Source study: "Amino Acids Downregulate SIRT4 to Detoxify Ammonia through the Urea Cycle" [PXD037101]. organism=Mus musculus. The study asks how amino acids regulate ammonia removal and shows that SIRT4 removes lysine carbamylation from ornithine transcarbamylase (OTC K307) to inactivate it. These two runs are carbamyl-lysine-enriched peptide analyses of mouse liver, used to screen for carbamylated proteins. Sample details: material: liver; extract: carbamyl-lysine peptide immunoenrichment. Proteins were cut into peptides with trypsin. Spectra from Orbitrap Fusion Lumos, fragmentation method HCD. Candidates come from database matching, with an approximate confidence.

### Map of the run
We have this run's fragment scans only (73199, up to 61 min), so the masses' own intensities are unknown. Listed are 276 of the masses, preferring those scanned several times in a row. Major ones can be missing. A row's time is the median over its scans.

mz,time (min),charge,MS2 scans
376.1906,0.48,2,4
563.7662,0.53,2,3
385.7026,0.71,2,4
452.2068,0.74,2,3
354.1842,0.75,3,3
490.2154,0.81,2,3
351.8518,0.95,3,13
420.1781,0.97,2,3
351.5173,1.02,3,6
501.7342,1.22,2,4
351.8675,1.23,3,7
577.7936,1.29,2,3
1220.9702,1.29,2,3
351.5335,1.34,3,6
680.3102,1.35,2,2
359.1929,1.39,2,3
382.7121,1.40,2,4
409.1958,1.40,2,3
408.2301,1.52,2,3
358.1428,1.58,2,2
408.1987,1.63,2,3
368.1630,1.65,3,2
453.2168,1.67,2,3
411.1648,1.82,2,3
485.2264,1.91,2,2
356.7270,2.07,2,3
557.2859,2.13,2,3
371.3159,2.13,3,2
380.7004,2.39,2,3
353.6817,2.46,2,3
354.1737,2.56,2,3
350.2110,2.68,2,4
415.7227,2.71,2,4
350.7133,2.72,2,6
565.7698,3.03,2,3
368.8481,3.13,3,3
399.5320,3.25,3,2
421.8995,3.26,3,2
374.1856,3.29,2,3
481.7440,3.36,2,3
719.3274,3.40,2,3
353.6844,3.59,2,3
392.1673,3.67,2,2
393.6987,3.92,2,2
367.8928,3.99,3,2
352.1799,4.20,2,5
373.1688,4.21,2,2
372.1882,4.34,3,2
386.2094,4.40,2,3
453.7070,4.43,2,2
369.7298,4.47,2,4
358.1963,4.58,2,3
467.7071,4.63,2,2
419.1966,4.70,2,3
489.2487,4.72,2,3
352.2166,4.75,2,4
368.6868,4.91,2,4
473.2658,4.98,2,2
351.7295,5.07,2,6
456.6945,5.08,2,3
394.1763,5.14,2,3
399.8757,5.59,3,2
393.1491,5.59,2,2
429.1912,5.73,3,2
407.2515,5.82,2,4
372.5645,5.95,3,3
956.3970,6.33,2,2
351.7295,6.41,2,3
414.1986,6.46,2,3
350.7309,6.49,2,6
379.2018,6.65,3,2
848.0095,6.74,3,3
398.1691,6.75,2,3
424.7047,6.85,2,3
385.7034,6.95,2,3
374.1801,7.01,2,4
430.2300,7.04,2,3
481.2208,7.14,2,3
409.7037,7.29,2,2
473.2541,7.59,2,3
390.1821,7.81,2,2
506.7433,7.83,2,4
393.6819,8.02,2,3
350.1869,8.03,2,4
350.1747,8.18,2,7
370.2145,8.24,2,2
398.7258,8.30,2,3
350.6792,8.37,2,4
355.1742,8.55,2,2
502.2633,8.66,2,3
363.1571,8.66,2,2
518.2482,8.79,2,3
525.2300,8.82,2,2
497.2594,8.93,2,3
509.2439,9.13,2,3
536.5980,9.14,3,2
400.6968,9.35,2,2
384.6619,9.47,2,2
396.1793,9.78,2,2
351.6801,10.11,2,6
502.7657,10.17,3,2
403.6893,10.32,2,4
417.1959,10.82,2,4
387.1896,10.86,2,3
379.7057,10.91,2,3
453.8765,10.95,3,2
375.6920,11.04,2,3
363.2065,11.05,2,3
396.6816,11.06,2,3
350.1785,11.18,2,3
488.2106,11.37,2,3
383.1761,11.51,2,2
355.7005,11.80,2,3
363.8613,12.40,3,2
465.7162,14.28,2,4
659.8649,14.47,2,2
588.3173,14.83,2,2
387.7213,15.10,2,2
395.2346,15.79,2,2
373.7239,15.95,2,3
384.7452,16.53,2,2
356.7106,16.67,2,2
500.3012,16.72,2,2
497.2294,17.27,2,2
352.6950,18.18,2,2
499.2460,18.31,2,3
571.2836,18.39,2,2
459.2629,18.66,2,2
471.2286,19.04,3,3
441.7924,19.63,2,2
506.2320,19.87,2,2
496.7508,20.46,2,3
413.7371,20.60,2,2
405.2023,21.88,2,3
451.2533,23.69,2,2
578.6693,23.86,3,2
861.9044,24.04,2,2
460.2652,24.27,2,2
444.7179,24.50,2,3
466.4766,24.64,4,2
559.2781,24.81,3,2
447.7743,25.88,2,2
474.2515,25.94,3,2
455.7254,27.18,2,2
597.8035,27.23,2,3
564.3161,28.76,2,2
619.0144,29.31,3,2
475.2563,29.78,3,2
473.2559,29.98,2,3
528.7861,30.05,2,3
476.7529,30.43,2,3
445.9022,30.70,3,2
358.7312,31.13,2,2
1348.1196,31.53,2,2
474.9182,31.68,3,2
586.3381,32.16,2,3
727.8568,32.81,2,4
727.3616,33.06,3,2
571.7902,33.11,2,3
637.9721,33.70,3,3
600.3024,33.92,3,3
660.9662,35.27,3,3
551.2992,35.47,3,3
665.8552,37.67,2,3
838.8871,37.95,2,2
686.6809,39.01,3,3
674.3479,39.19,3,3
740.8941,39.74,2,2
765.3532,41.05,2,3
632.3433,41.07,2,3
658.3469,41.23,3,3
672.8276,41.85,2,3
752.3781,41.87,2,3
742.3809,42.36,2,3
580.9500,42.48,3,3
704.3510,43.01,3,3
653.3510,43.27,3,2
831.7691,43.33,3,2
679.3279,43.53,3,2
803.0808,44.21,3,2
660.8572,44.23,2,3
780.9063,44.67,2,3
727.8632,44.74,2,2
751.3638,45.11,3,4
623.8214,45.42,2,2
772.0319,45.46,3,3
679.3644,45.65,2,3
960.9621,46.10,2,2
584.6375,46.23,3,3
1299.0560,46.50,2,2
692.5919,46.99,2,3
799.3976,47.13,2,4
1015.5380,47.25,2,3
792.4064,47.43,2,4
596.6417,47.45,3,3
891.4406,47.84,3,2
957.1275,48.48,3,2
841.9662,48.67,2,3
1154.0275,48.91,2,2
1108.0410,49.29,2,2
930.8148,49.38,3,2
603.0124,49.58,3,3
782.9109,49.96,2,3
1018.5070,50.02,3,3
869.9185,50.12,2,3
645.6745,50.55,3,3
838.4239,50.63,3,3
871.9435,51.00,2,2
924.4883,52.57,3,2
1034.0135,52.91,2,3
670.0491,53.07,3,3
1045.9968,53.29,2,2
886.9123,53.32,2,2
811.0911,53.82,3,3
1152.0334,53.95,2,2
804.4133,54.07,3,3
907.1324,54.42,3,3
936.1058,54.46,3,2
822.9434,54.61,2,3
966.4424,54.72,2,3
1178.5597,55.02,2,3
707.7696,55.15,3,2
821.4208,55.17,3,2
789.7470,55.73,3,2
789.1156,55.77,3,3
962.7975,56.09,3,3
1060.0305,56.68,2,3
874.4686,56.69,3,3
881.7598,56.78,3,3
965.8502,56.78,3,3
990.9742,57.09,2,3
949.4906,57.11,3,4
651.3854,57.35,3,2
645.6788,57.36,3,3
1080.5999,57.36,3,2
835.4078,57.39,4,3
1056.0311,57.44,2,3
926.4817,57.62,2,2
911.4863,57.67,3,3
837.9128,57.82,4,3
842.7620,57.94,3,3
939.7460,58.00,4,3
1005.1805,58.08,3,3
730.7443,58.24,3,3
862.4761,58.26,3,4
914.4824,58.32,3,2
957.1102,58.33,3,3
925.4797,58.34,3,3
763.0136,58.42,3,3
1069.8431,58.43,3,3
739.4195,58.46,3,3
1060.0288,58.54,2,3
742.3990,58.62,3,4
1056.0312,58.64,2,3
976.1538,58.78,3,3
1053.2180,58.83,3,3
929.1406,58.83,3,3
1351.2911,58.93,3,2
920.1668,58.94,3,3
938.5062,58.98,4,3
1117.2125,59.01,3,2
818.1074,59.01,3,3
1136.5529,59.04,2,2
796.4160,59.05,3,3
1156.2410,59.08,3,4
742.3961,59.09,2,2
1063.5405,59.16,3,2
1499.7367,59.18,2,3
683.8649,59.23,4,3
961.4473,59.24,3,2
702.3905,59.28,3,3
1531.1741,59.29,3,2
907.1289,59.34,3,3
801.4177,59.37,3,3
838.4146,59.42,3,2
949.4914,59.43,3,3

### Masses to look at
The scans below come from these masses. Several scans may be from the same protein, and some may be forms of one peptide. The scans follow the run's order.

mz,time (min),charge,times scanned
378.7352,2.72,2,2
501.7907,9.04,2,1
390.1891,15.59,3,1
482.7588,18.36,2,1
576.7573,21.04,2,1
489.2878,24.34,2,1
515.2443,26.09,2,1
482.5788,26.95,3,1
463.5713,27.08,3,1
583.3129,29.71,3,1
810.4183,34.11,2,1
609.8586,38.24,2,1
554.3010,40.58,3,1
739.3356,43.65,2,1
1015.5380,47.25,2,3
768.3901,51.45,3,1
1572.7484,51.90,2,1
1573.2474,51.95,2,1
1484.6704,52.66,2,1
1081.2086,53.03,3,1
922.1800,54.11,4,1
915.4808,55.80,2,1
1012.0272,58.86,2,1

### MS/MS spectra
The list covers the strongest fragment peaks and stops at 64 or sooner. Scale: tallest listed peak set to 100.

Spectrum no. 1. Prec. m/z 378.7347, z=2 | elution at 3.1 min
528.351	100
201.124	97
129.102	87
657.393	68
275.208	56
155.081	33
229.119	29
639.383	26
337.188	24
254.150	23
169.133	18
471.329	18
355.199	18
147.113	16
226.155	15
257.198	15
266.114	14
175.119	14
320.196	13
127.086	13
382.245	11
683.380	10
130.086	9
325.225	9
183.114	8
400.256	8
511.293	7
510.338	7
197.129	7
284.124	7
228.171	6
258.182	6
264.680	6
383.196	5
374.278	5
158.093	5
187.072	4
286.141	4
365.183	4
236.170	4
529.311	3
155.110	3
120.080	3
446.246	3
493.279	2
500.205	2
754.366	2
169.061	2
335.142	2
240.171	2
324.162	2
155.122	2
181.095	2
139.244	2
Call: VEGPVKK - 0.99
Protein: Pyridoxine-5'-phosphate oxidase (Pnpo, Q91XF0)
Annotated peaks: 528.351 -> y5, 201.124 -> a2, 129.102 -> y1-H2O, 657.393 -> y6, 275.208 -> y2, 155.081 -> GP internal, 229.119 -> b2, 639.383 -> y6-H2O, 254.150 -> GPV internal, 169.133 -> PV-CO internal, 471.329 -> y4, 355.199 -> a4, 147.113 -> y1, 257.198 -> y2-H2O, 266.114 -> EGP-H2O internal, 320.196 -> y6-H2O++, 127.086 -> GP-CO internal, 382.245 -> GPVK internal, 130.086 -> y1-NH3, 325.225 -> PVK internal, 197.129 -> PV internal, 284.124 -> EGP internal, 228.171 -> VK internal, 258.182 -> y2-NH3, 264.680 -> y5++, 383.196 -> b4, 374.278 -> y3, 187.072 -> EG internal, 286.141 -> b3, 365.183 -> b4-H2O, 236.170 -> y4++, 169.061 -> EG-H2O internal

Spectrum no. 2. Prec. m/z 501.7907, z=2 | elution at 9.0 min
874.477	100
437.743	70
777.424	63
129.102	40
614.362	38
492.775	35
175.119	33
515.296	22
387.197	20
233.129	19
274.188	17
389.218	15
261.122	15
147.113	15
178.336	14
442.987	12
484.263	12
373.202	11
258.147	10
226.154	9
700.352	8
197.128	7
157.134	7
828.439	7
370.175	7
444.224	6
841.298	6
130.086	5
Call: KPYVKPDR - 0.99
Protein: Secernin-3 (Scrn3, Q3TMH2)
Annotated peaks: 874.477 -> y7, 437.743 -> y7++, 777.424 -> y6, 614.362 -> y5, 175.119 -> y1, 515.296 -> y4, 387.197 -> y3, 233.129 -> PY-CO internal, 389.218 -> b3, 261.122 -> PY internal, 226.154 -> b2, 370.175 -> y3-NH3

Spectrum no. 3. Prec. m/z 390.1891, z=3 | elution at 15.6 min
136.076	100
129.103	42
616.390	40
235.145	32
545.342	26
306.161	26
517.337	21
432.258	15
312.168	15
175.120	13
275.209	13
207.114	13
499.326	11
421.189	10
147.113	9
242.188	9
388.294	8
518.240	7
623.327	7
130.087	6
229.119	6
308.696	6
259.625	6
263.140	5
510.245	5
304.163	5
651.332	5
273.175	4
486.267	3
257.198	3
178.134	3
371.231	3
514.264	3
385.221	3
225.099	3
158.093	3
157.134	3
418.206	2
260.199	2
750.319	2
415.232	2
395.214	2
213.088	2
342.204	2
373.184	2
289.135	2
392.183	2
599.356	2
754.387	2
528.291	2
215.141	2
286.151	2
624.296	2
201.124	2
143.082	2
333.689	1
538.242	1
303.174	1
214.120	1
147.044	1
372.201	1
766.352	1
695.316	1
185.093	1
Call: IDREHPDMR - 0.99
Protein: Secernin-3 (Scrn3, Q3TMH2)
Annotated peaks: 306.161 -> y2, 175.120 -> y1, 421.189 -> y3, 518.240 -> y4, 229.119 -> b2, 259.625 -> y4++, 486.267 -> a4, 514.264 -> b4, 385.221 -> b3, 158.093 -> y1-NH3, 289.135 -> y2-NH3, 201.124 -> a2

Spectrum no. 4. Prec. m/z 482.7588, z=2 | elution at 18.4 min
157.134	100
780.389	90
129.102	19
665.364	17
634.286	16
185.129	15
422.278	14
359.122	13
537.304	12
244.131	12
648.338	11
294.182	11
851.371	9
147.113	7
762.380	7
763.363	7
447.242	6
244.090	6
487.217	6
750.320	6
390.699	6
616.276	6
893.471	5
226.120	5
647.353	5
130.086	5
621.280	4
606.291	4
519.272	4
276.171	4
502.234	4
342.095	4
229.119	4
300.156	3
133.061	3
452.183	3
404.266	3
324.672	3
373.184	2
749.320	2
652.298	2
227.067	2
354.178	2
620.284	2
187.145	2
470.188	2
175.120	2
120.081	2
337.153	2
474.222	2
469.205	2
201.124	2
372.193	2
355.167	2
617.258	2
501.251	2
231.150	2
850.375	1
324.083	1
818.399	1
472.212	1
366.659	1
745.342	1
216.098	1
Call: AIDQDKFK - 0.99
Protein: Glycine N-acyltransferase (Glyat, Q91XE0)
Annotated peaks: 157.134 -> a2, 780.389 -> y6, 129.102 -> y1-H2O, 665.364 -> y5, 185.129 -> b2, 422.278 -> y3, 359.122 -> DQD internal, 537.304 -> y4, 244.131 -> DK internal, 648.338 -> y5-NH3, 294.182 -> y2, 147.113 -> y1, 762.380 -> y6-H2O, 763.363 -> y6-NH3, 447.242 -> y7++, 487.217 -> DQDK internal, 390.699 -> y6++, 893.471 -> y7, 647.353 -> y5-H2O, 130.086 -> y1-NH3, 276.171 -> y2-H2O, 229.119 -> ID internal, 300.156 -> b3, 404.266 -> y3-H2O, 324.672 -> y5-NH3++, 120.081 -> imm(F), 201.124 -> ID-CO internal, 818.399 -> b7

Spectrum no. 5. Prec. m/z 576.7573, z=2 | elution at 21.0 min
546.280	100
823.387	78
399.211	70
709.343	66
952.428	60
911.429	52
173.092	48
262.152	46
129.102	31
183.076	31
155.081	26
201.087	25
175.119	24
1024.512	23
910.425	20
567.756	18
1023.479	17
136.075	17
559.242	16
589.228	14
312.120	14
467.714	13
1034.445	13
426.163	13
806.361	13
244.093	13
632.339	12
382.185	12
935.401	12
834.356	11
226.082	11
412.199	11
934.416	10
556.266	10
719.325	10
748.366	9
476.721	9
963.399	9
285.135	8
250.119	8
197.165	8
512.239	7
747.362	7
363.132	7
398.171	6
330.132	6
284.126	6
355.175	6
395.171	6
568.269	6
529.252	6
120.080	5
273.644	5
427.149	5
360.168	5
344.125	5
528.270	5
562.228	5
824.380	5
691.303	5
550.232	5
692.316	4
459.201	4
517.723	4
Call: EAENYFHSR - 0.99
Protein: Pyridoxine-5'-phosphate oxidase (Pnpo, Q91XF0)
Annotated peaks: 546.280 -> y4, 823.387 -> y6, 399.211 -> y3, 709.343 -> y5, 952.428 -> y7, 173.092 -> a2, 262.152 -> y2, 183.076 -> b2-H2O, 201.087 -> b2, 175.119 -> y1, 567.756 -> p-H2O++, 1023.479 -> y8, 136.075 -> imm(Y), 589.228 -> b5-H2O, 312.120 -> b3-H2O, 467.714 -> y7-H2O++, 426.163 -> b4-H2O, 806.361 -> y6-NH3, 244.093 -> EN internal, 382.185 -> y3-NH3, 935.401 -> y7-NH3, 226.082 -> EN-H2O internal, 412.199 -> y6++, 934.416 -> y7-H2O, 476.721 -> y7++, 285.135 -> FH internal, 512.239 -> y8++, 330.132 -> b3, 355.175 -> y5++, 529.252 -> y4-NH3, 120.080 -> imm(F), 273.644 -> y4++, 427.149 -> b4-NH3, 528.270 -> y4-H2O, 692.316 -> y5-NH3

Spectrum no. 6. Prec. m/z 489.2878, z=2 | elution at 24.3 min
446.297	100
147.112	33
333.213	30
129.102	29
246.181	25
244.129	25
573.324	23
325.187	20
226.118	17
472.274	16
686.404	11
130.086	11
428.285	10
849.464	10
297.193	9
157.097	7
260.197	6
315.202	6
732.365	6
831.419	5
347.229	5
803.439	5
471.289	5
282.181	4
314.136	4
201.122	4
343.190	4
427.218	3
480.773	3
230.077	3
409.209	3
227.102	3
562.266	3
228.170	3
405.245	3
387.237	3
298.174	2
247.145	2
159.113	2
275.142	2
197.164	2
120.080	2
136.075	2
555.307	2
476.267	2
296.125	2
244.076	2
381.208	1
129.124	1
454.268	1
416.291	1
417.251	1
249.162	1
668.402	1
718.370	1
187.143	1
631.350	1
Call: KYLPESLK - 0.99
Protein: Glycine N-acyltransferase (Glyat, Q91XE0) (or a close relative)
Annotated peaks: 147.112 -> y1, 129.102 -> y1-H2O, 573.324 -> y5, 686.404 -> y6, 130.086 -> y1-NH3, 849.464 -> y7, 260.197 -> y2, 347.229 -> y3, 314.136 -> PES internal, 427.218 -> LPES internal, 480.773 -> p-NH3++, 405.245 -> b3, 387.237 -> b3-H2O, 275.142 -> b2-NH3, 136.075 -> imm(Y), 555.307 -> y5-H2O, 476.267 -> y4, 296.125 -> PES-H2O internal, 668.402 -> y6-H2O, 718.370 -> b6, 631.350 -> b5

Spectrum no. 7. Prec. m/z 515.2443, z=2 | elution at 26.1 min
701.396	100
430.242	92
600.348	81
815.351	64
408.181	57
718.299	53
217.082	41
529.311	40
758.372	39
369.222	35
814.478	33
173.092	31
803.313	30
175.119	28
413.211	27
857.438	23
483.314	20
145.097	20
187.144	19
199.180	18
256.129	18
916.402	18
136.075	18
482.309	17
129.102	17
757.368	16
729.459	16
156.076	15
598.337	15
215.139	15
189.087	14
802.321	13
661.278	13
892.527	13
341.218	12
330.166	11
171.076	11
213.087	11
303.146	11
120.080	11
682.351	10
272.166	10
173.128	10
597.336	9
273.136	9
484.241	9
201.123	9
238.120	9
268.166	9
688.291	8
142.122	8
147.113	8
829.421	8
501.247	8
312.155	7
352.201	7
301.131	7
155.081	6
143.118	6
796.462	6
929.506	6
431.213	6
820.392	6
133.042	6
Call: LTPGC(+57.02)YYR - 0.99
Protein: Fibronectin type-III domain-containing protein 3A (Fndc3a, Q8BX90)
Annotated peaks: 815.351 -> y6, 408.181 -> y6++, 718.299 -> y5, 175.119 -> y1, 187.144 -> a2, 256.129 -> TPG internal, 916.402 -> y7, 136.075 -> imm(Y), 215.139 -> b2, 661.278 -> y4, 238.120 -> TPG-H2O internal, 501.247 -> y3, 133.042 -> imm(C(cam))
Apparently also in the isolation window: TDLTAVPASR, charge 2, m/z 515.78; its peaks: 217.082 -> b2, 330.166 -> b3, 430.242 -> y4, 431.213 -> b4, 529.311 -> y5, 600.348 -> y6, 701.396 -> y7, 814.478 -> y8, 929.506 -> y9

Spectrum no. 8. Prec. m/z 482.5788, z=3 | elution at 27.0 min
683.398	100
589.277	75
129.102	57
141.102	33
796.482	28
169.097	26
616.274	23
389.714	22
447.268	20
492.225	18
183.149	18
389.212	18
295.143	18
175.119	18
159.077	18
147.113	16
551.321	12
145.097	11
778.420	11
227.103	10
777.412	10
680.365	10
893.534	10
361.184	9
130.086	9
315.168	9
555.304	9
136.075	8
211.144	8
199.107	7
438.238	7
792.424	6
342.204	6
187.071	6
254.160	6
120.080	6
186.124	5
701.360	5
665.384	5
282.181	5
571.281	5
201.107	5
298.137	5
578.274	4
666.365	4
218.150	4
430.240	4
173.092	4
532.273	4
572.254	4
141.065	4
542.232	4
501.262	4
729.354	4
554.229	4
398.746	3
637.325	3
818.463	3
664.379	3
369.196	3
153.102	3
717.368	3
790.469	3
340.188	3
Call: K(+57.02)EWDLKPMADR - 0.70
Protein: Delta-1-pyrroline-5-carboxylate dehydrogenase, mitochondrial (Aldh4a1, Q8CHT0), if the peptide is right
Annotated peaks: 589.277 -> y5, 616.274 -> b4, 492.225 -> y4, 295.143 -> y5++, 175.119 -> y1, 361.184 -> y3, 315.168 -> b2, 701.360 -> a5, 298.137 -> b2-NH3, 572.254 -> y5-NH3, 729.354 -> b5, 717.368 -> y6

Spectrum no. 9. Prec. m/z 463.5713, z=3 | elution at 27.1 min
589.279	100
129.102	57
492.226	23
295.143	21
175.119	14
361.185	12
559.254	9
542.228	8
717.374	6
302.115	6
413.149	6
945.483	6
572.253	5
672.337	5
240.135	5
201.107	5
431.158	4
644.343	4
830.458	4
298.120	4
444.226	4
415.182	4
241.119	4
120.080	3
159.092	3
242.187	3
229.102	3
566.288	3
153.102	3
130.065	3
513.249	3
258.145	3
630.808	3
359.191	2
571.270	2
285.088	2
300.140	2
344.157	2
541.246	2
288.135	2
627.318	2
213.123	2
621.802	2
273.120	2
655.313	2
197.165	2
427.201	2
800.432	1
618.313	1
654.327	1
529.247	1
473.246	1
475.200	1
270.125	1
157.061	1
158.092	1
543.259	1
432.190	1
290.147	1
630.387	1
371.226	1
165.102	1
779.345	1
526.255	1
Call: KEWDLKPMADR - 0.99
Protein: Delta-1-pyrroline-5-carboxylate dehydrogenase, mitochondrial (Aldh4a1, Q8CHT0)
Annotated peaks: 589.279 -> y5, 492.226 -> y4, 295.143 -> y5++, 175.119 -> y1, 361.185 -> y3, 559.254 -> b4, 542.228 -> b4-NH3, 717.374 -> y6, 302.115 -> WD internal, 413.149 -> EWD-H2O internal, 945.483 -> y8, 572.253 -> y5-NH3, 672.337 -> b5, 240.135 -> b2-H2O, 201.107 -> PM-CO internal, 431.158 -> EWD internal, 644.343 -> a5, 830.458 -> y7, 444.226 -> b3, 241.119 -> b2-NH3, 159.092 -> imm(W), 242.187 -> LK internal, 229.102 -> PM internal, 566.288 -> y9++, 258.145 -> b2, 630.808 -> y10++, 359.191 -> y6++, 571.270 -> y5-H2O, 300.140 -> PMA internal, 344.157 -> y3-NH3, 541.246 -> b4-H2O, 621.802 -> y10-H2O++, 273.120 -> y2-NH3, 655.313 -> b5-NH3, 427.201 -> b3-NH3, 800.432 -> b6, 654.327 -> b5-H2O, 473.246 -> y8++, 475.200 -> y4-NH3, 158.092 -> y1-NH3, 290.147 -> y2

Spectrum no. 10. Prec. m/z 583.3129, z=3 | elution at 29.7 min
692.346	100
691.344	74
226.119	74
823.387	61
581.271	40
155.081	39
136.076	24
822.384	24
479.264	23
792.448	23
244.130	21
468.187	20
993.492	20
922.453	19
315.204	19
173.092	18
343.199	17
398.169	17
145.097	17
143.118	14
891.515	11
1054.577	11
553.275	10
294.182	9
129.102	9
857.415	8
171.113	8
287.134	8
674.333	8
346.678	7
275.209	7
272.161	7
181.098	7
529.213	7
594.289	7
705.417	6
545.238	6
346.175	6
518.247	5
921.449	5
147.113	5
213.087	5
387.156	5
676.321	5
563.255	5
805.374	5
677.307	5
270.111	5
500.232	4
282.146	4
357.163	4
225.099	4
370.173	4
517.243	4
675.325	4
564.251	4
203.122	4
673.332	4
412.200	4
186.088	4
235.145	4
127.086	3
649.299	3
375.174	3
Call: HSENILYVSSETIKK - 0.99
Protein: Glycine N-acyltransferase (Glyat, Q91XE0)
Annotated peaks: 581.271 -> b5, 136.076 -> imm(Y), 792.448 -> y7, 468.187 -> b4, 891.515 -> y8, 1054.577 -> y9, 553.275 -> a5, 129.102 -> y1-H2O, 857.415 -> b7, 275.209 -> y2, 705.417 -> y6, 147.113 -> y1, 563.255 -> b5-H2O, 225.099 -> b2, 564.251 -> b5-NH3
Apparently also in the isolation window: ATAVMPDGQFK, charge 2, m/z 582.79; its peaks: 173.092 -> b2, 244.130 -> b3, 294.182 -> y2, 343.199 -> b4, 479.264 -> y4, 594.289 -> y5, 691.344 -> y6, 822.384 -> y7, 921.449 -> y8

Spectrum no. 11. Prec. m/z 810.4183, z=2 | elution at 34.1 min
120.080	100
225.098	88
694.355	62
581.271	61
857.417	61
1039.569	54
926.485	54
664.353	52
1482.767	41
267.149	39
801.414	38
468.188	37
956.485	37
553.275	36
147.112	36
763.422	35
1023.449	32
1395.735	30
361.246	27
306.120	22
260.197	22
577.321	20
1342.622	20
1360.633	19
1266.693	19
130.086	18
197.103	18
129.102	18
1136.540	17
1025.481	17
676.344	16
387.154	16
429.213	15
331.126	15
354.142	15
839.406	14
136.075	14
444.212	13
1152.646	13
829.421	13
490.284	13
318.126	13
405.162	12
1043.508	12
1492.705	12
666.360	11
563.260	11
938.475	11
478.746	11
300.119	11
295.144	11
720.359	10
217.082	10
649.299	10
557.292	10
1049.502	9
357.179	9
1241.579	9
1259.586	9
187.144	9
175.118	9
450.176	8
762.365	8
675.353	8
Relative to scan 10, the neutral mass is about 128.09 Da lighter. The peaks in common include that scan's b2, b4, b5, b7 and y1. Moved by the same mass: scan 10's y6 to 577.321 (y5 here), y7 to 664.353 (y6 here), y8 to 763.422 (y7 here), y9 to 926.485 (y8 here).
Call: HSENILYVSSETIK - 0.99
Protein: Glycine N-acyltransferase (Glyat, Q91XE0)
Annotated peaks: 225.098 -> b2, 694.355 -> b6, 581.271 -> b5, 857.417 -> b7, 1039.569 -> y9, 926.485 -> y8, 664.353 -> y6, 1482.767 -> y13, 801.414 -> p-H2O++, 468.188 -> b4, 956.485 -> b8, 553.275 -> a5, 147.112 -> y1, 763.422 -> y7, 1395.735 -> y12, 361.246 -> y3, 260.197 -> y2, 577.321 -> y5, 1342.622 -> b12-H2O, 1360.633 -> b12, 1266.693 -> y11, 130.086 -> y1-NH3, 197.103 -> a2, 129.102 -> y1-H2O, 676.344 -> b6-H2O, 429.213 -> b7++, 331.126 -> SEN internal, 354.142 -> b3, 839.406 -> b7-H2O, 136.075 -> imm(Y), 444.212 -> SENI internal, 1152.646 -> y10, 829.421 -> a7, 490.284 -> y4, 405.162 -> SSET internal, 1043.508 -> b9, 666.360 -> a6, 563.260 -> b5-H2O, 938.475 -> b8-H2O, 478.746 -> b8++, 217.082 -> SE internal, 357.179 -> ENI internal, 1241.579 -> b11-H2O, 1259.586 -> b11, 450.176 -> b4-H2O

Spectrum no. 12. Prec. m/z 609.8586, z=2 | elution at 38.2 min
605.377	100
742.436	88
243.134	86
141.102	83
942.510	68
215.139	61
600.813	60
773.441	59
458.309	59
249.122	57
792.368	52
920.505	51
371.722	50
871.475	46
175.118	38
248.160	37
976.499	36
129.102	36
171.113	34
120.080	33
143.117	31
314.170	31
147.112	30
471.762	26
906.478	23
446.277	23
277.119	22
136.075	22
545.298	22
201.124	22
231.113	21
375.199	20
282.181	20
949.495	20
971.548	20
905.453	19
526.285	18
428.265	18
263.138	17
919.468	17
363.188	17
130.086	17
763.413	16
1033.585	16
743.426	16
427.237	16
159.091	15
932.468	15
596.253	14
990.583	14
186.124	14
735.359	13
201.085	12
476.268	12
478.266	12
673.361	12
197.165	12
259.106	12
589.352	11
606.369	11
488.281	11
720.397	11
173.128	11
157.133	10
Call: K(+57.02)LFPSLLDTK - 0.80; (+57.02)-KLFPSLLDTK - 0.10
The peaks do not settle the modification site.
Protein: Glycine N-acyltransferase (Glyat, Q91XE0)
Annotated peaks (first sequence): 773.441 -> y7, 920.505 -> y8, 248.160 -> y2, 129.102 -> y1-H2O, 120.080 -> imm(F), 147.112 -> y1, 446.277 -> b3, 282.181 -> b2-NH3, 971.548 -> b8, 428.265 -> b3-H2O, 363.188 -> y3, 130.086 -> y1-NH3, 1033.585 -> y9, 476.268 -> y4, 589.352 -> y5

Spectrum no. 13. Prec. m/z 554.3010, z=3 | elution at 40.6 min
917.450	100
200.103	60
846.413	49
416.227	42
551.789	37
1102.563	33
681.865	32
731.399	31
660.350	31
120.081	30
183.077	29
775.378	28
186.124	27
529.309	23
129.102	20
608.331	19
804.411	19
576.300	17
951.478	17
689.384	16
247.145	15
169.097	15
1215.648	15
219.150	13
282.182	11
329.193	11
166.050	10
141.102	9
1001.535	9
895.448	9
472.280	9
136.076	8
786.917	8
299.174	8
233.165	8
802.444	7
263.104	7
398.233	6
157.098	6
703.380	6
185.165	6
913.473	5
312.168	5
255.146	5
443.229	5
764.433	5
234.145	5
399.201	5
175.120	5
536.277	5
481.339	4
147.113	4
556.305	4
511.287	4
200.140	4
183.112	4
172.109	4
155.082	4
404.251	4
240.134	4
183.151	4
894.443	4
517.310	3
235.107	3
Call: AQVFLK(+57.02)AADMLSGPR - 0.90
Protein: Delta-1-pyrroline-5-carboxylate dehydrogenase, mitochondrial (Aldh4a1, Q8CHT0)
Annotated peaks: 917.450 -> y9, 200.103 -> b2, 846.413 -> y8, 416.227 -> y4, 551.789 -> y10++, 1102.563 -> y10, 681.865 -> y12++, 731.399 -> y13++, 660.350 -> y6, 120.081 -> imm(F), 183.077 -> b2-NH3, 775.378 -> y7, 529.309 -> y5, 608.331 -> y11++, 247.145 -> VF internal, 1215.648 -> y11, 219.150 -> VF-CO internal, 329.193 -> y3, 1001.535 -> b9, 786.917 -> y14-NH3++, 299.174 -> b3, 312.168 -> y3-NH3, 255.146 -> y2-NH3, 443.229 -> K(+57.02)AAD internal, 399.201 -> y4-NH3, 175.120 -> y1, 172.109 -> a2, 155.082 -> GP internal

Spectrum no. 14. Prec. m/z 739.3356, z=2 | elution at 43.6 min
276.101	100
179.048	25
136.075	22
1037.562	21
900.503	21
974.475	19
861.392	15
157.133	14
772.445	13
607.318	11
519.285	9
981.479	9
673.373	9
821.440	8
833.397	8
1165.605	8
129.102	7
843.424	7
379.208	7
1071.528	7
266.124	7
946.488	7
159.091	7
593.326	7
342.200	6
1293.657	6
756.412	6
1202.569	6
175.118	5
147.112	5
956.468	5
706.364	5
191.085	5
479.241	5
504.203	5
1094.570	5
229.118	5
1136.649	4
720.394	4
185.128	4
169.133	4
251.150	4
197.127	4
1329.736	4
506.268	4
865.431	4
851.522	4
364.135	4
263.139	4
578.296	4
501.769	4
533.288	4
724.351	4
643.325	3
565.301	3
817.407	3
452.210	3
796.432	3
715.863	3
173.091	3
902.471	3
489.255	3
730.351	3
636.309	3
Call: MSYTLQHLPMPC(+57.02) - 0.80
Protein: Glycine N-acyltransferase (Glyat, Q91XE0), if the peptide is right
Annotated peaks: 276.101 -> y2, 179.048 -> y1, 136.075 -> imm(Y), 974.475 -> b8, 861.392 -> b7, 833.397 -> a7, 379.208 -> LQH internal, 1071.528 -> b9, 1202.569 -> b10, 956.468 -> b8-H2O, 191.085 -> a2, 479.241 -> HLPM internal, 364.135 -> b3-H2O

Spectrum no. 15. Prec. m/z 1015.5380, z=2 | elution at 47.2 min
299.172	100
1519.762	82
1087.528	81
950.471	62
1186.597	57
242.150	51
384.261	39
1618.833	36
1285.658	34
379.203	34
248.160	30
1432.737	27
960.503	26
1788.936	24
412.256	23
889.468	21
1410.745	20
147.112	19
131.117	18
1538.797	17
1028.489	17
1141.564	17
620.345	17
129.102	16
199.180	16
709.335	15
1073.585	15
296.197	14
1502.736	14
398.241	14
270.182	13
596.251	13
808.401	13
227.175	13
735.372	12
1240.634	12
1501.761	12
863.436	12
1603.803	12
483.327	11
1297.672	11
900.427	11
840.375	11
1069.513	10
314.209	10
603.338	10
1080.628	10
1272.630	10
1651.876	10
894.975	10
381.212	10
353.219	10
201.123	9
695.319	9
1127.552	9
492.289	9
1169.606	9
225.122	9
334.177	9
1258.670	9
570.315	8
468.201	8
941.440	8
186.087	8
Call: LQGLVSFVVHSQDQIMTK - 0.99
Protein: Glycine N-acyltransferase (Glyat, Q91XE0)
Annotated peaks: 299.172 -> b3, 1519.762 -> y13, 1087.528 -> y9, 950.471 -> y8, 1186.597 -> y10, 242.150 -> b2, 384.261 -> a4, 1618.833 -> y14, 1285.658 -> y11, 379.203 -> y3, 248.160 -> y2, 1432.737 -> y12, 1788.936 -> y16, 412.256 -> b4, 1410.745 -> b13, 147.112 -> y1, 1538.797 -> b14, 620.345 -> y5, 129.102 -> y1-H2O, 1502.736 -> y13-NH3, 398.241 -> QGLV internal, 270.182 -> GLV internal, 735.372 -> y6, 1501.761 -> y13-H2O, 863.436 -> y7, 1069.513 -> y9-H2O, 1080.628 -> b10, 1651.876 -> b15, 894.975 -> y16++, 492.289 -> y4, 225.122 -> b2-NH3, 334.177 -> VSF internal, 186.087 -> QG internal

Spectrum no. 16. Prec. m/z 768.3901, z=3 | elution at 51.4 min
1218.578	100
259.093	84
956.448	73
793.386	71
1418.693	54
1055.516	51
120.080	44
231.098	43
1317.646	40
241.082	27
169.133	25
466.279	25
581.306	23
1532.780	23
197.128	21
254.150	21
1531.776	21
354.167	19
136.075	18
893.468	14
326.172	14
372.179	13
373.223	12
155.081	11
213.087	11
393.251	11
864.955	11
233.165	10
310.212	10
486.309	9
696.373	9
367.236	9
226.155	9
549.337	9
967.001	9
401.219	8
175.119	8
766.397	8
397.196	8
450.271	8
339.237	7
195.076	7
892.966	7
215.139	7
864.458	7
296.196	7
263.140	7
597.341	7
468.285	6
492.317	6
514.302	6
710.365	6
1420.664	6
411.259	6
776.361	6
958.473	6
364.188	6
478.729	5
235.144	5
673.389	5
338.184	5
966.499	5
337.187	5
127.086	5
Call: EEIFGPVLTVYVYPDDKYR - 0.99
Protein: Delta-1-pyrroline-5-carboxylate dehydrogenase, mitochondrial (Aldh4a1, Q8CHT0)
Annotated peaks: 1218.578 -> y9, 259.093 -> b2, 956.448 -> y7, 793.386 -> y6, 1418.693 -> y11, 1055.516 -> y8, 120.080 -> imm(F), 231.098 -> a2, 1317.646 -> y10, 241.082 -> b2-H2O, 169.133 -> PV-CO internal, 466.279 -> y3, 581.306 -> y4, 1532.780 -> y12 isotope, 197.128 -> PV internal, 254.150 -> GPV internal, 1531.776 -> y12, 354.167 -> b3-H2O, 136.075 -> imm(Y), 893.468 -> y15++ isotope, 372.179 -> b3, 155.081 -> GP internal, 213.087 -> PD internal, 864.955 -> y14++ isotope, 310.212 -> PVL internal, 367.236 -> GPVL internal, 967.001 -> y16++ isotope, 401.219 -> FGPV internal, 175.119 -> y1, 766.397 -> y12++, 397.196 -> y6++, 892.966 -> y15++, 215.139 -> LT internal, 864.458 -> y14++, 263.140 -> VY internal, 411.259 -> PVLT internal, 776.361 -> y6-NH3, 364.188 -> TVY internal, 478.729 -> y7++, 235.144 -> VY-CO internal, 673.389 -> PVLTVY internal, 338.184 -> y2, 966.499 -> y16++, 127.086 -> GP-CO internal

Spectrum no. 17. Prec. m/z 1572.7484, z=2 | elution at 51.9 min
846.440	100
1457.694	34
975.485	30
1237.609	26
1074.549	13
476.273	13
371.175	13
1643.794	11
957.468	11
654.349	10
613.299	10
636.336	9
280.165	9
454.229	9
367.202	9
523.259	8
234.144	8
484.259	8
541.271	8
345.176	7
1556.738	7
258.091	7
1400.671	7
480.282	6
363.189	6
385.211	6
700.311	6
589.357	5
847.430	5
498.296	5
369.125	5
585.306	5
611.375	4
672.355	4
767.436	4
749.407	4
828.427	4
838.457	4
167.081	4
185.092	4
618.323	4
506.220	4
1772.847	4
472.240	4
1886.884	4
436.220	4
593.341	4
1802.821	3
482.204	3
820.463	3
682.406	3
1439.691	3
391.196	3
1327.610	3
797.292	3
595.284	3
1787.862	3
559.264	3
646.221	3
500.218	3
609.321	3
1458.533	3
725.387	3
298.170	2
Call: SSPSLSILAGGQC(+57.02)NESVGYYVEPC(+57.02)IIESK - 0.98
Protein: Delta-1-pyrroline-5-carboxylate dehydrogenase, mitochondrial (Aldh4a1, Q8CHT0)
Annotated peaks: 846.440 -> y7, 1457.694 -> y12, 975.485 -> y8, 1237.609 -> y10, 1074.549 -> y9, 476.273 -> y4, 371.175 -> PC(+57.02)I internal, 1643.794 -> y14, 957.468 -> y8-H2O, 654.349 -> b7-H2O, 613.299 -> PC(+57.02)IIE internal, 454.229 -> b5-H2O, 234.144 -> y2, 484.259 -> PC(+57.02)II internal, 541.271 -> b6-H2O, 345.176 -> y3-H2O, 1556.738 -> y13, 258.091 -> PC(+57.02) internal, 1400.671 -> y11, 363.189 -> y3, 385.211 -> SPSL internal, 589.357 -> y5, 611.375 -> PSLSIL internal, 672.355 -> b7, 767.436 -> b8-H2O, 828.427 -> y7-H2O, 838.457 -> b9-H2O, 167.081 -> SP-H2O internal, 185.092 -> SP internal, 1772.847 -> y15, 472.240 -> b5, 1886.884 -> y16, 1439.691 -> y12-H2O, 559.264 -> b6, 500.218 -> EPC(+57.02)I internal

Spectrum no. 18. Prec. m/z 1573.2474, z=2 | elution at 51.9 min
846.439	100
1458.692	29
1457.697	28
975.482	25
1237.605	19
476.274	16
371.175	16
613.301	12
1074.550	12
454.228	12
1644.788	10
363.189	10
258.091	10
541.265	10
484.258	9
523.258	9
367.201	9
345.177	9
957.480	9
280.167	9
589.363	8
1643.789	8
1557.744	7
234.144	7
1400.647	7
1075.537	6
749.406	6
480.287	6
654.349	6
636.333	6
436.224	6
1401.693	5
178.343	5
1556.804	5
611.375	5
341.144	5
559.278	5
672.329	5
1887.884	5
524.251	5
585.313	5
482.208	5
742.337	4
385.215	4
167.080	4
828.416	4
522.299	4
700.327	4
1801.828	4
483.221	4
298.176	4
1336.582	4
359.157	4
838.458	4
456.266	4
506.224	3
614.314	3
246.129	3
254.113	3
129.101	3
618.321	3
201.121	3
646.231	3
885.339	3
Call: SSPSLSILAGGQC(+57.02)NESVGYYVEPC(+57.02)IIESK at M+1 - 0.80; SSPSLSILAGGQC(+57.02)N(+0.98)ESVGYYVEPC(+57.02)IIESK - 0.05
A deamidated peptide is hard to tell from a heavier isotope of the unmodified one.
Protein: Delta-1-pyrroline-5-carboxylate dehydrogenase, mitochondrial (Aldh4a1, Q8CHT0)
Annotated peaks (first sequence): 846.439 -> y7, 1458.692 -> y12 isotope, 1457.697 -> y12, 975.482 -> y8, 1237.605 -> y10, 476.274 -> y4, 371.175 -> PC(+57.02)I internal, 613.301 -> PC(+57.02)IIE internal, 1074.550 -> y9, 454.228 -> b5-H2O, 1644.788 -> y14 isotope, 363.189 -> y3, 258.091 -> PC(+57.02) internal, 541.265 -> b6-H2O, 484.258 -> PC(+57.02)II internal, 345.177 -> y3-H2O, 957.480 -> y8-H2O, 280.167 -> PSL-H2O internal, 589.363 -> y5, 1643.789 -> y14, 234.144 -> y2, 654.349 -> b7-H2O, 611.375 -> PSLSIL internal, 341.144 -> b4-H2O, 559.278 -> b6, 828.416 -> y7-H2O, 483.221 -> VGYY internal, 298.176 -> PSL internal, 359.157 -> b4, 838.458 -> b9-H2O, 254.113 -> b3-H2O, 129.101 -> y1-H2O

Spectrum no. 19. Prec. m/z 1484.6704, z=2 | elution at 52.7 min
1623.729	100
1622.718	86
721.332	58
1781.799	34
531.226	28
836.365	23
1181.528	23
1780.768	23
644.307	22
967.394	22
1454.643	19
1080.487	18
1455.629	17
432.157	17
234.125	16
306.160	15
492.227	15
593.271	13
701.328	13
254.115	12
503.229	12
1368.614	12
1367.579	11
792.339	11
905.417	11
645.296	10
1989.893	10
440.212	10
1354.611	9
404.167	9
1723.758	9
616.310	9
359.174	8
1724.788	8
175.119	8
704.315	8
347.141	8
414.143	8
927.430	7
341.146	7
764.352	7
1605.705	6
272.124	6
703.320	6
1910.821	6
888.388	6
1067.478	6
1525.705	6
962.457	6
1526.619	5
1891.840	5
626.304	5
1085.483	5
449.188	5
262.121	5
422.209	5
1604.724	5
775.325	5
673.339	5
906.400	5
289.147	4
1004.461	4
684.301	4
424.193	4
Call: NFPSSC(+57.02)VLGPEGTPASWTLMDQTGEMR - 0.99
Protein: Glycine N-acyltransferase (Glyat, Q91XE0)
Annotated peaks: 1623.729 -> y14 isotope, 1622.718 -> y14, 721.332 -> y6, 531.226 -> PSSC(+57.02)V internal, 836.365 -> y7, 1181.528 -> y10, 1780.768 -> y16, 644.307 -> PSSC(+57.02)VL internal, 967.394 -> y8, 1454.643 -> y12, 1080.487 -> y9, 432.157 -> PSSC(+57.02) internal, 234.125 -> a2, 306.160 -> y2, 492.227 -> y4, 593.271 -> y5, 254.115 -> PSS-H2O internal, 792.339 -> b7, 905.417 -> b8, 1989.893 -> y18-NH3, 1723.758 -> y15, 359.174 -> b3, 175.119 -> y1, 704.315 -> y6-NH3, 347.141 -> SC(+57.02)V internal, 341.146 -> GPEG internal, 1605.705 -> y14-NH3, 272.124 -> PSS internal, 703.320 -> y6-H2O, 888.388 -> b8-NH3, 1525.705 -> y13, 962.457 -> b9, 1891.840 -> y17-H2O, 262.121 -> b2, 1604.724 -> y14-H2O

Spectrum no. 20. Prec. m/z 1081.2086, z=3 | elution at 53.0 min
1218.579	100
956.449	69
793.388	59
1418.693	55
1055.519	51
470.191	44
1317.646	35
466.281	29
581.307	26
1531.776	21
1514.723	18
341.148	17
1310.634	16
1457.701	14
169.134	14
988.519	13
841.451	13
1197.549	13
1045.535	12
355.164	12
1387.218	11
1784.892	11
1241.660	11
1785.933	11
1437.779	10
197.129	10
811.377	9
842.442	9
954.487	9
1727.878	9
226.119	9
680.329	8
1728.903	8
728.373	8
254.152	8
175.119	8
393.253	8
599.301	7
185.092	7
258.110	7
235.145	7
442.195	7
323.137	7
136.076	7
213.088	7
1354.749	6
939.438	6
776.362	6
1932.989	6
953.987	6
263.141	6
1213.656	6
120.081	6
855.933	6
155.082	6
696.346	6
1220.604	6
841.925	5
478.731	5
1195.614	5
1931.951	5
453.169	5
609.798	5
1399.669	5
Compared with scan 16, the neutral mass is about 938.46 Da heavier. The peaks in common include that scan's y6, y7, y7++, y8, y9, y10, y11 and y12. Moved by the same mass: scan 16's b2 to 1197.549 (b10 here), b3 to 1310.634 (b11 here).
Call: DPQEPIMKEEIFGPVLTVYVYPDDKYR - 0.99
Protein: Delta-1-pyrroline-5-carboxylate dehydrogenase, mitochondrial (Aldh4a1, Q8CHT0)
Annotated peaks: 1218.579 -> y9, 956.449 -> y7, 793.388 -> y6, 1418.693 -> y11, 1055.519 -> y8, 470.191 -> b4, 1317.646 -> y10, 466.281 -> y3, 581.307 -> y4, 1531.776 -> y12, 1514.723 -> b13, 341.148 -> b3, 1310.634 -> b11, 1457.701 -> b12, 169.134 -> PV-CO internal, 1197.549 -> b10, 355.164 -> PQE internal, 1784.892 -> y15, 197.129 -> PV internal, 811.377 -> b7, 954.487 -> b17-NH3++, 1727.878 -> y14, 226.119 -> PQ internal, 680.329 -> b6, 254.152 -> GPV internal, 175.119 -> y1, 185.092 -> a2, 258.110 -> QE internal, 235.145 -> VY-CO internal, 442.195 -> a4, 323.137 -> b3-H2O, 136.076 -> imm(Y), 213.088 -> b2, 939.438 -> y7-NH3, 776.362 -> y6-NH3, 953.987 -> b17-H2O++, 263.141 -> VY internal, 120.081 -> imm(F), 855.933 -> b15++, 155.082 -> GP internal, 478.731 -> y7++, 453.169 -> b4-NH3, 609.798 -> y9++

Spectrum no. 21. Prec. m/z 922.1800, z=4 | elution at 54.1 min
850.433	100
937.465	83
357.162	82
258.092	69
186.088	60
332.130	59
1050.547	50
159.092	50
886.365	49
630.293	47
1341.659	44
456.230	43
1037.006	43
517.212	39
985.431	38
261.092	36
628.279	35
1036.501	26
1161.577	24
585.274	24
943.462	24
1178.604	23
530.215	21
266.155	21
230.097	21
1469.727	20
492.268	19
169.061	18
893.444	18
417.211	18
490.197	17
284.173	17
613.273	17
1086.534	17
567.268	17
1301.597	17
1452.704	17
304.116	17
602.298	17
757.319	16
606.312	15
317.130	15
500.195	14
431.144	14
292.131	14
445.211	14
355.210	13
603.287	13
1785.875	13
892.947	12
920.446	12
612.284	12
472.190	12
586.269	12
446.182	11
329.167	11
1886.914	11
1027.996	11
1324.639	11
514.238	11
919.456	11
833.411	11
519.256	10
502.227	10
Call: GQMEAIPC(+57.02)VVGDEEVWTSDIQYQLSPFNHAHK - 0.99
Protein: Delta-1-pyrroline-5-carboxylate dehydrogenase, mitochondrial (Aldh4a1, Q8CHT0)
Annotated peaks: 850.433 -> y7, 937.465 -> y8, 357.162 -> PC(+57.02)V internal, 258.092 -> PC(+57.02) internal, 186.088 -> b2, 332.130 -> MEA internal, 1050.547 -> y9, 159.092 -> imm(W), 630.293 -> b6, 1341.659 -> y11, 456.230 -> PC(+57.02)VV internal, 1037.006 -> y17++ isotope, 517.212 -> b5, 261.092 -> ME internal, 628.279 -> PC(+57.02)VVGD internal, 1036.501 -> y17++, 1161.577 -> y10-NH3, 943.462 -> y16++, 1178.604 -> y10, 230.097 -> PC(+57.02)-CO internal, 1469.727 -> y12, 492.268 -> y4, 169.061 -> b2-NH3, 893.444 -> y15++ isotope, 417.211 -> y7-NH3++, 490.197 -> WTSD internal, 284.173 -> y2, 613.273 -> b6-NH3, 567.268 -> PFNHA internal, 1452.704 -> y12-NH3, 304.116 -> TSD internal, 602.298 -> a6, 606.312 -> y5, 317.130 -> b3, 431.144 -> GDEE internal, 292.131 -> QY internal, 445.211 -> MEAI internal, 355.210 -> y3, 892.947 -> y15++, 920.446 -> y8-NH3, 612.284 -> b6-H2O, 1027.996 -> y17-NH3++, 1324.639 -> y11-NH3, 919.456 -> y8-H2O, 833.411 -> y7-NH3

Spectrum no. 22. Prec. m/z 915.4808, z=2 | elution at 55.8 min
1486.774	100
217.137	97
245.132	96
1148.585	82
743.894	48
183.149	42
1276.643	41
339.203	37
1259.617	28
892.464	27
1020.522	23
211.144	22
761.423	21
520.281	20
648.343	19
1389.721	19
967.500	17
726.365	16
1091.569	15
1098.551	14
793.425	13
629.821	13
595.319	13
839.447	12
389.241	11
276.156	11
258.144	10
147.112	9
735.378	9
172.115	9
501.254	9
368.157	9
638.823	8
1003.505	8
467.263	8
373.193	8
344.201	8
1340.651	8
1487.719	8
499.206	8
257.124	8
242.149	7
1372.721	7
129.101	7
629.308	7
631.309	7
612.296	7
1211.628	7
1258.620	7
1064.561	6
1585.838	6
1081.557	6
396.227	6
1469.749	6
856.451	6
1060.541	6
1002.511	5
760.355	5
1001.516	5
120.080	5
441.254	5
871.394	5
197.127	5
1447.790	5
Call: MIVPLQGAQMLQMLEK - 0.90
Protein: Glycine N-acyltransferase (Glyat, Q91XE0)
Annotated peaks: 1486.774 -> y13, 217.137 -> a2, 245.132 -> b2, 1148.585 -> y10, 743.894 -> y13++, 183.149 -> PL-CO internal, 1276.643 -> y11, 339.203 -> PLQ internal, 1259.617 -> y11-NH3, 892.464 -> y7, 1020.522 -> y8, 211.144 -> PL internal, 761.423 -> y6, 520.281 -> y4, 648.343 -> y5, 1389.721 -> y12, 1091.569 -> y9, 793.425 -> y14++, 629.821 -> y11-H2O++, 595.319 -> PLQGAQ internal, 389.241 -> y3, 276.156 -> y2, 258.144 -> y2-H2O, 147.112 -> y1, 735.378 -> y13-NH3++, 638.823 -> y11++, 1003.505 -> y8-NH3, 467.263 -> PLQGA internal, 373.193 -> QML internal, 344.201 -> b3, 257.124 -> QGA internal, 242.149 -> LQ internal, 129.101 -> y1-H2O, 631.309 -> y5-NH3, 1258.620 -> y11-H2O, 1585.838 -> y14, 396.227 -> PLQG internal, 1469.749 -> y13-NH3, 1002.511 -> y8-H2O, 441.254 -> b4, 197.127 -> VP internal

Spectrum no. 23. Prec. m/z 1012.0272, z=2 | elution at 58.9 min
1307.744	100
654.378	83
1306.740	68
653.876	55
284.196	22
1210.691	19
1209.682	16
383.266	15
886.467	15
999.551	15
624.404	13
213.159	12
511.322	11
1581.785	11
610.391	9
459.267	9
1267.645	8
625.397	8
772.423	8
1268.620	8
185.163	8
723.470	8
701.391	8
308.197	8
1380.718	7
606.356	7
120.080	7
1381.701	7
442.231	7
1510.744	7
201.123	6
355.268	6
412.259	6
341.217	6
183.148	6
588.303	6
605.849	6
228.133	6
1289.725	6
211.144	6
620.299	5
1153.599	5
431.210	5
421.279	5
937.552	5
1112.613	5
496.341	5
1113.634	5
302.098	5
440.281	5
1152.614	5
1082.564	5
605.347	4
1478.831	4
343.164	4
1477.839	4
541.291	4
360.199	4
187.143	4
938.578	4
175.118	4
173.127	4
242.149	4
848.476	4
Call: unidentified

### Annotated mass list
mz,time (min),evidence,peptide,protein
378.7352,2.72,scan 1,VEGPVKK,Pnpo
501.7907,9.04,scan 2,KPYVKPDR,Scrn3
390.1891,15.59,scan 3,IDREHPDMR,Scrn3
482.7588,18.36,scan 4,AIDQDKFK,Glyat
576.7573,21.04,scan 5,EAENYFHSR,Pnpo
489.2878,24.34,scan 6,KYLPESLK,Glyat (or a close relative)
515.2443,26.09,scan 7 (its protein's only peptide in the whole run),LTPGC(+57.02)YYR,Fndc3a (rests on one peptide)
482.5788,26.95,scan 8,K(+57.02)EWDLKPMADR (uncertain),"Aldh4a1, if the peptide is right"
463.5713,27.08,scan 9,KEWDLKPMADR,Aldh4a1
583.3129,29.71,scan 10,HSENILYVSSETIKK,Glyat
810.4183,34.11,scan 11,HSENILYVSSETIK,Glyat
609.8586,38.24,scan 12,K(+57.02)LFPSLLDTK (site uncertain),Glyat
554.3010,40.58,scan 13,AQVFLK(+57.02)AADMLSGPR,Aldh4a1
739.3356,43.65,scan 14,MSYTLQHLPMPC(+57.02) (uncertain),"Glyat, if the peptide is right"
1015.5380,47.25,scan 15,LQGLVSFVVHSQDQIMTK,Glyat
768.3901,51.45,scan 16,EEIFGPVLTVYVYPDDKYR,Aldh4a1
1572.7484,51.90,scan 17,SSPSLSILAGGQC(+57.02)NESVGYYVEPC(+57.02)IIESK,Aldh4a1
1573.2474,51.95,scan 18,SSPSLSILAGGQC(+57.02)NESVGYYVEPC(+57.02)IIESK at M+1 (uncertain),Aldh4a1
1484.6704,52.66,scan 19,NFPSSC(+57.02)VLGPEGTPASWTLMDQTGEMR,Glyat
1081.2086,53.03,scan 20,DPQEPIMKEEIFGPVLTVYVYPDDKYR,Aldh4a1
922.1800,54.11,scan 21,GQMEAIPC(+57.02)VVGDEEVWTSDIQYQLSPFNHAHK,Aldh4a1
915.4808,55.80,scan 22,MIVPLQGAQMLQMLEK,Glyat
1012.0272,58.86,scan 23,no label,-

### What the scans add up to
- Scans 1 and 5: 2 peptides of Pyridoxine-5'-phosphate oxidase (Pnpo, Q91XF0). These scans cover residues 142-148 and 153-161 of its 261 residues.
- Scans 2 and 3: 2 peptides of Secernin-3 (Scrn3, Q3TMH2). These scans cover residues 194-202 and 336-343 of its 418 residues.
- Scans 4, 6, 10, 11, 12, 15, 19 and 22: 8 peptides of Glycine N-acyltransferase (Glyat, Q91XE0). These scans cover residues 1-16, 20-27, 128-151, 162-169, 203-229 and 239-256 of its 296 residues. 1 of the peptides could also come from a close relative. Scan 14 may belong here too.
- Scans 9, 13, 16, 17, 18, 20 and 21: 6 peptides of Delta-1-pyrroline-5-carboxylate dehydrogenase, mitochondrial (Aldh4a1, Q8CHT0). These scans cover residues 58-89, 113-138 and 408-463 of its 562 residues. Scan 8 may belong here too.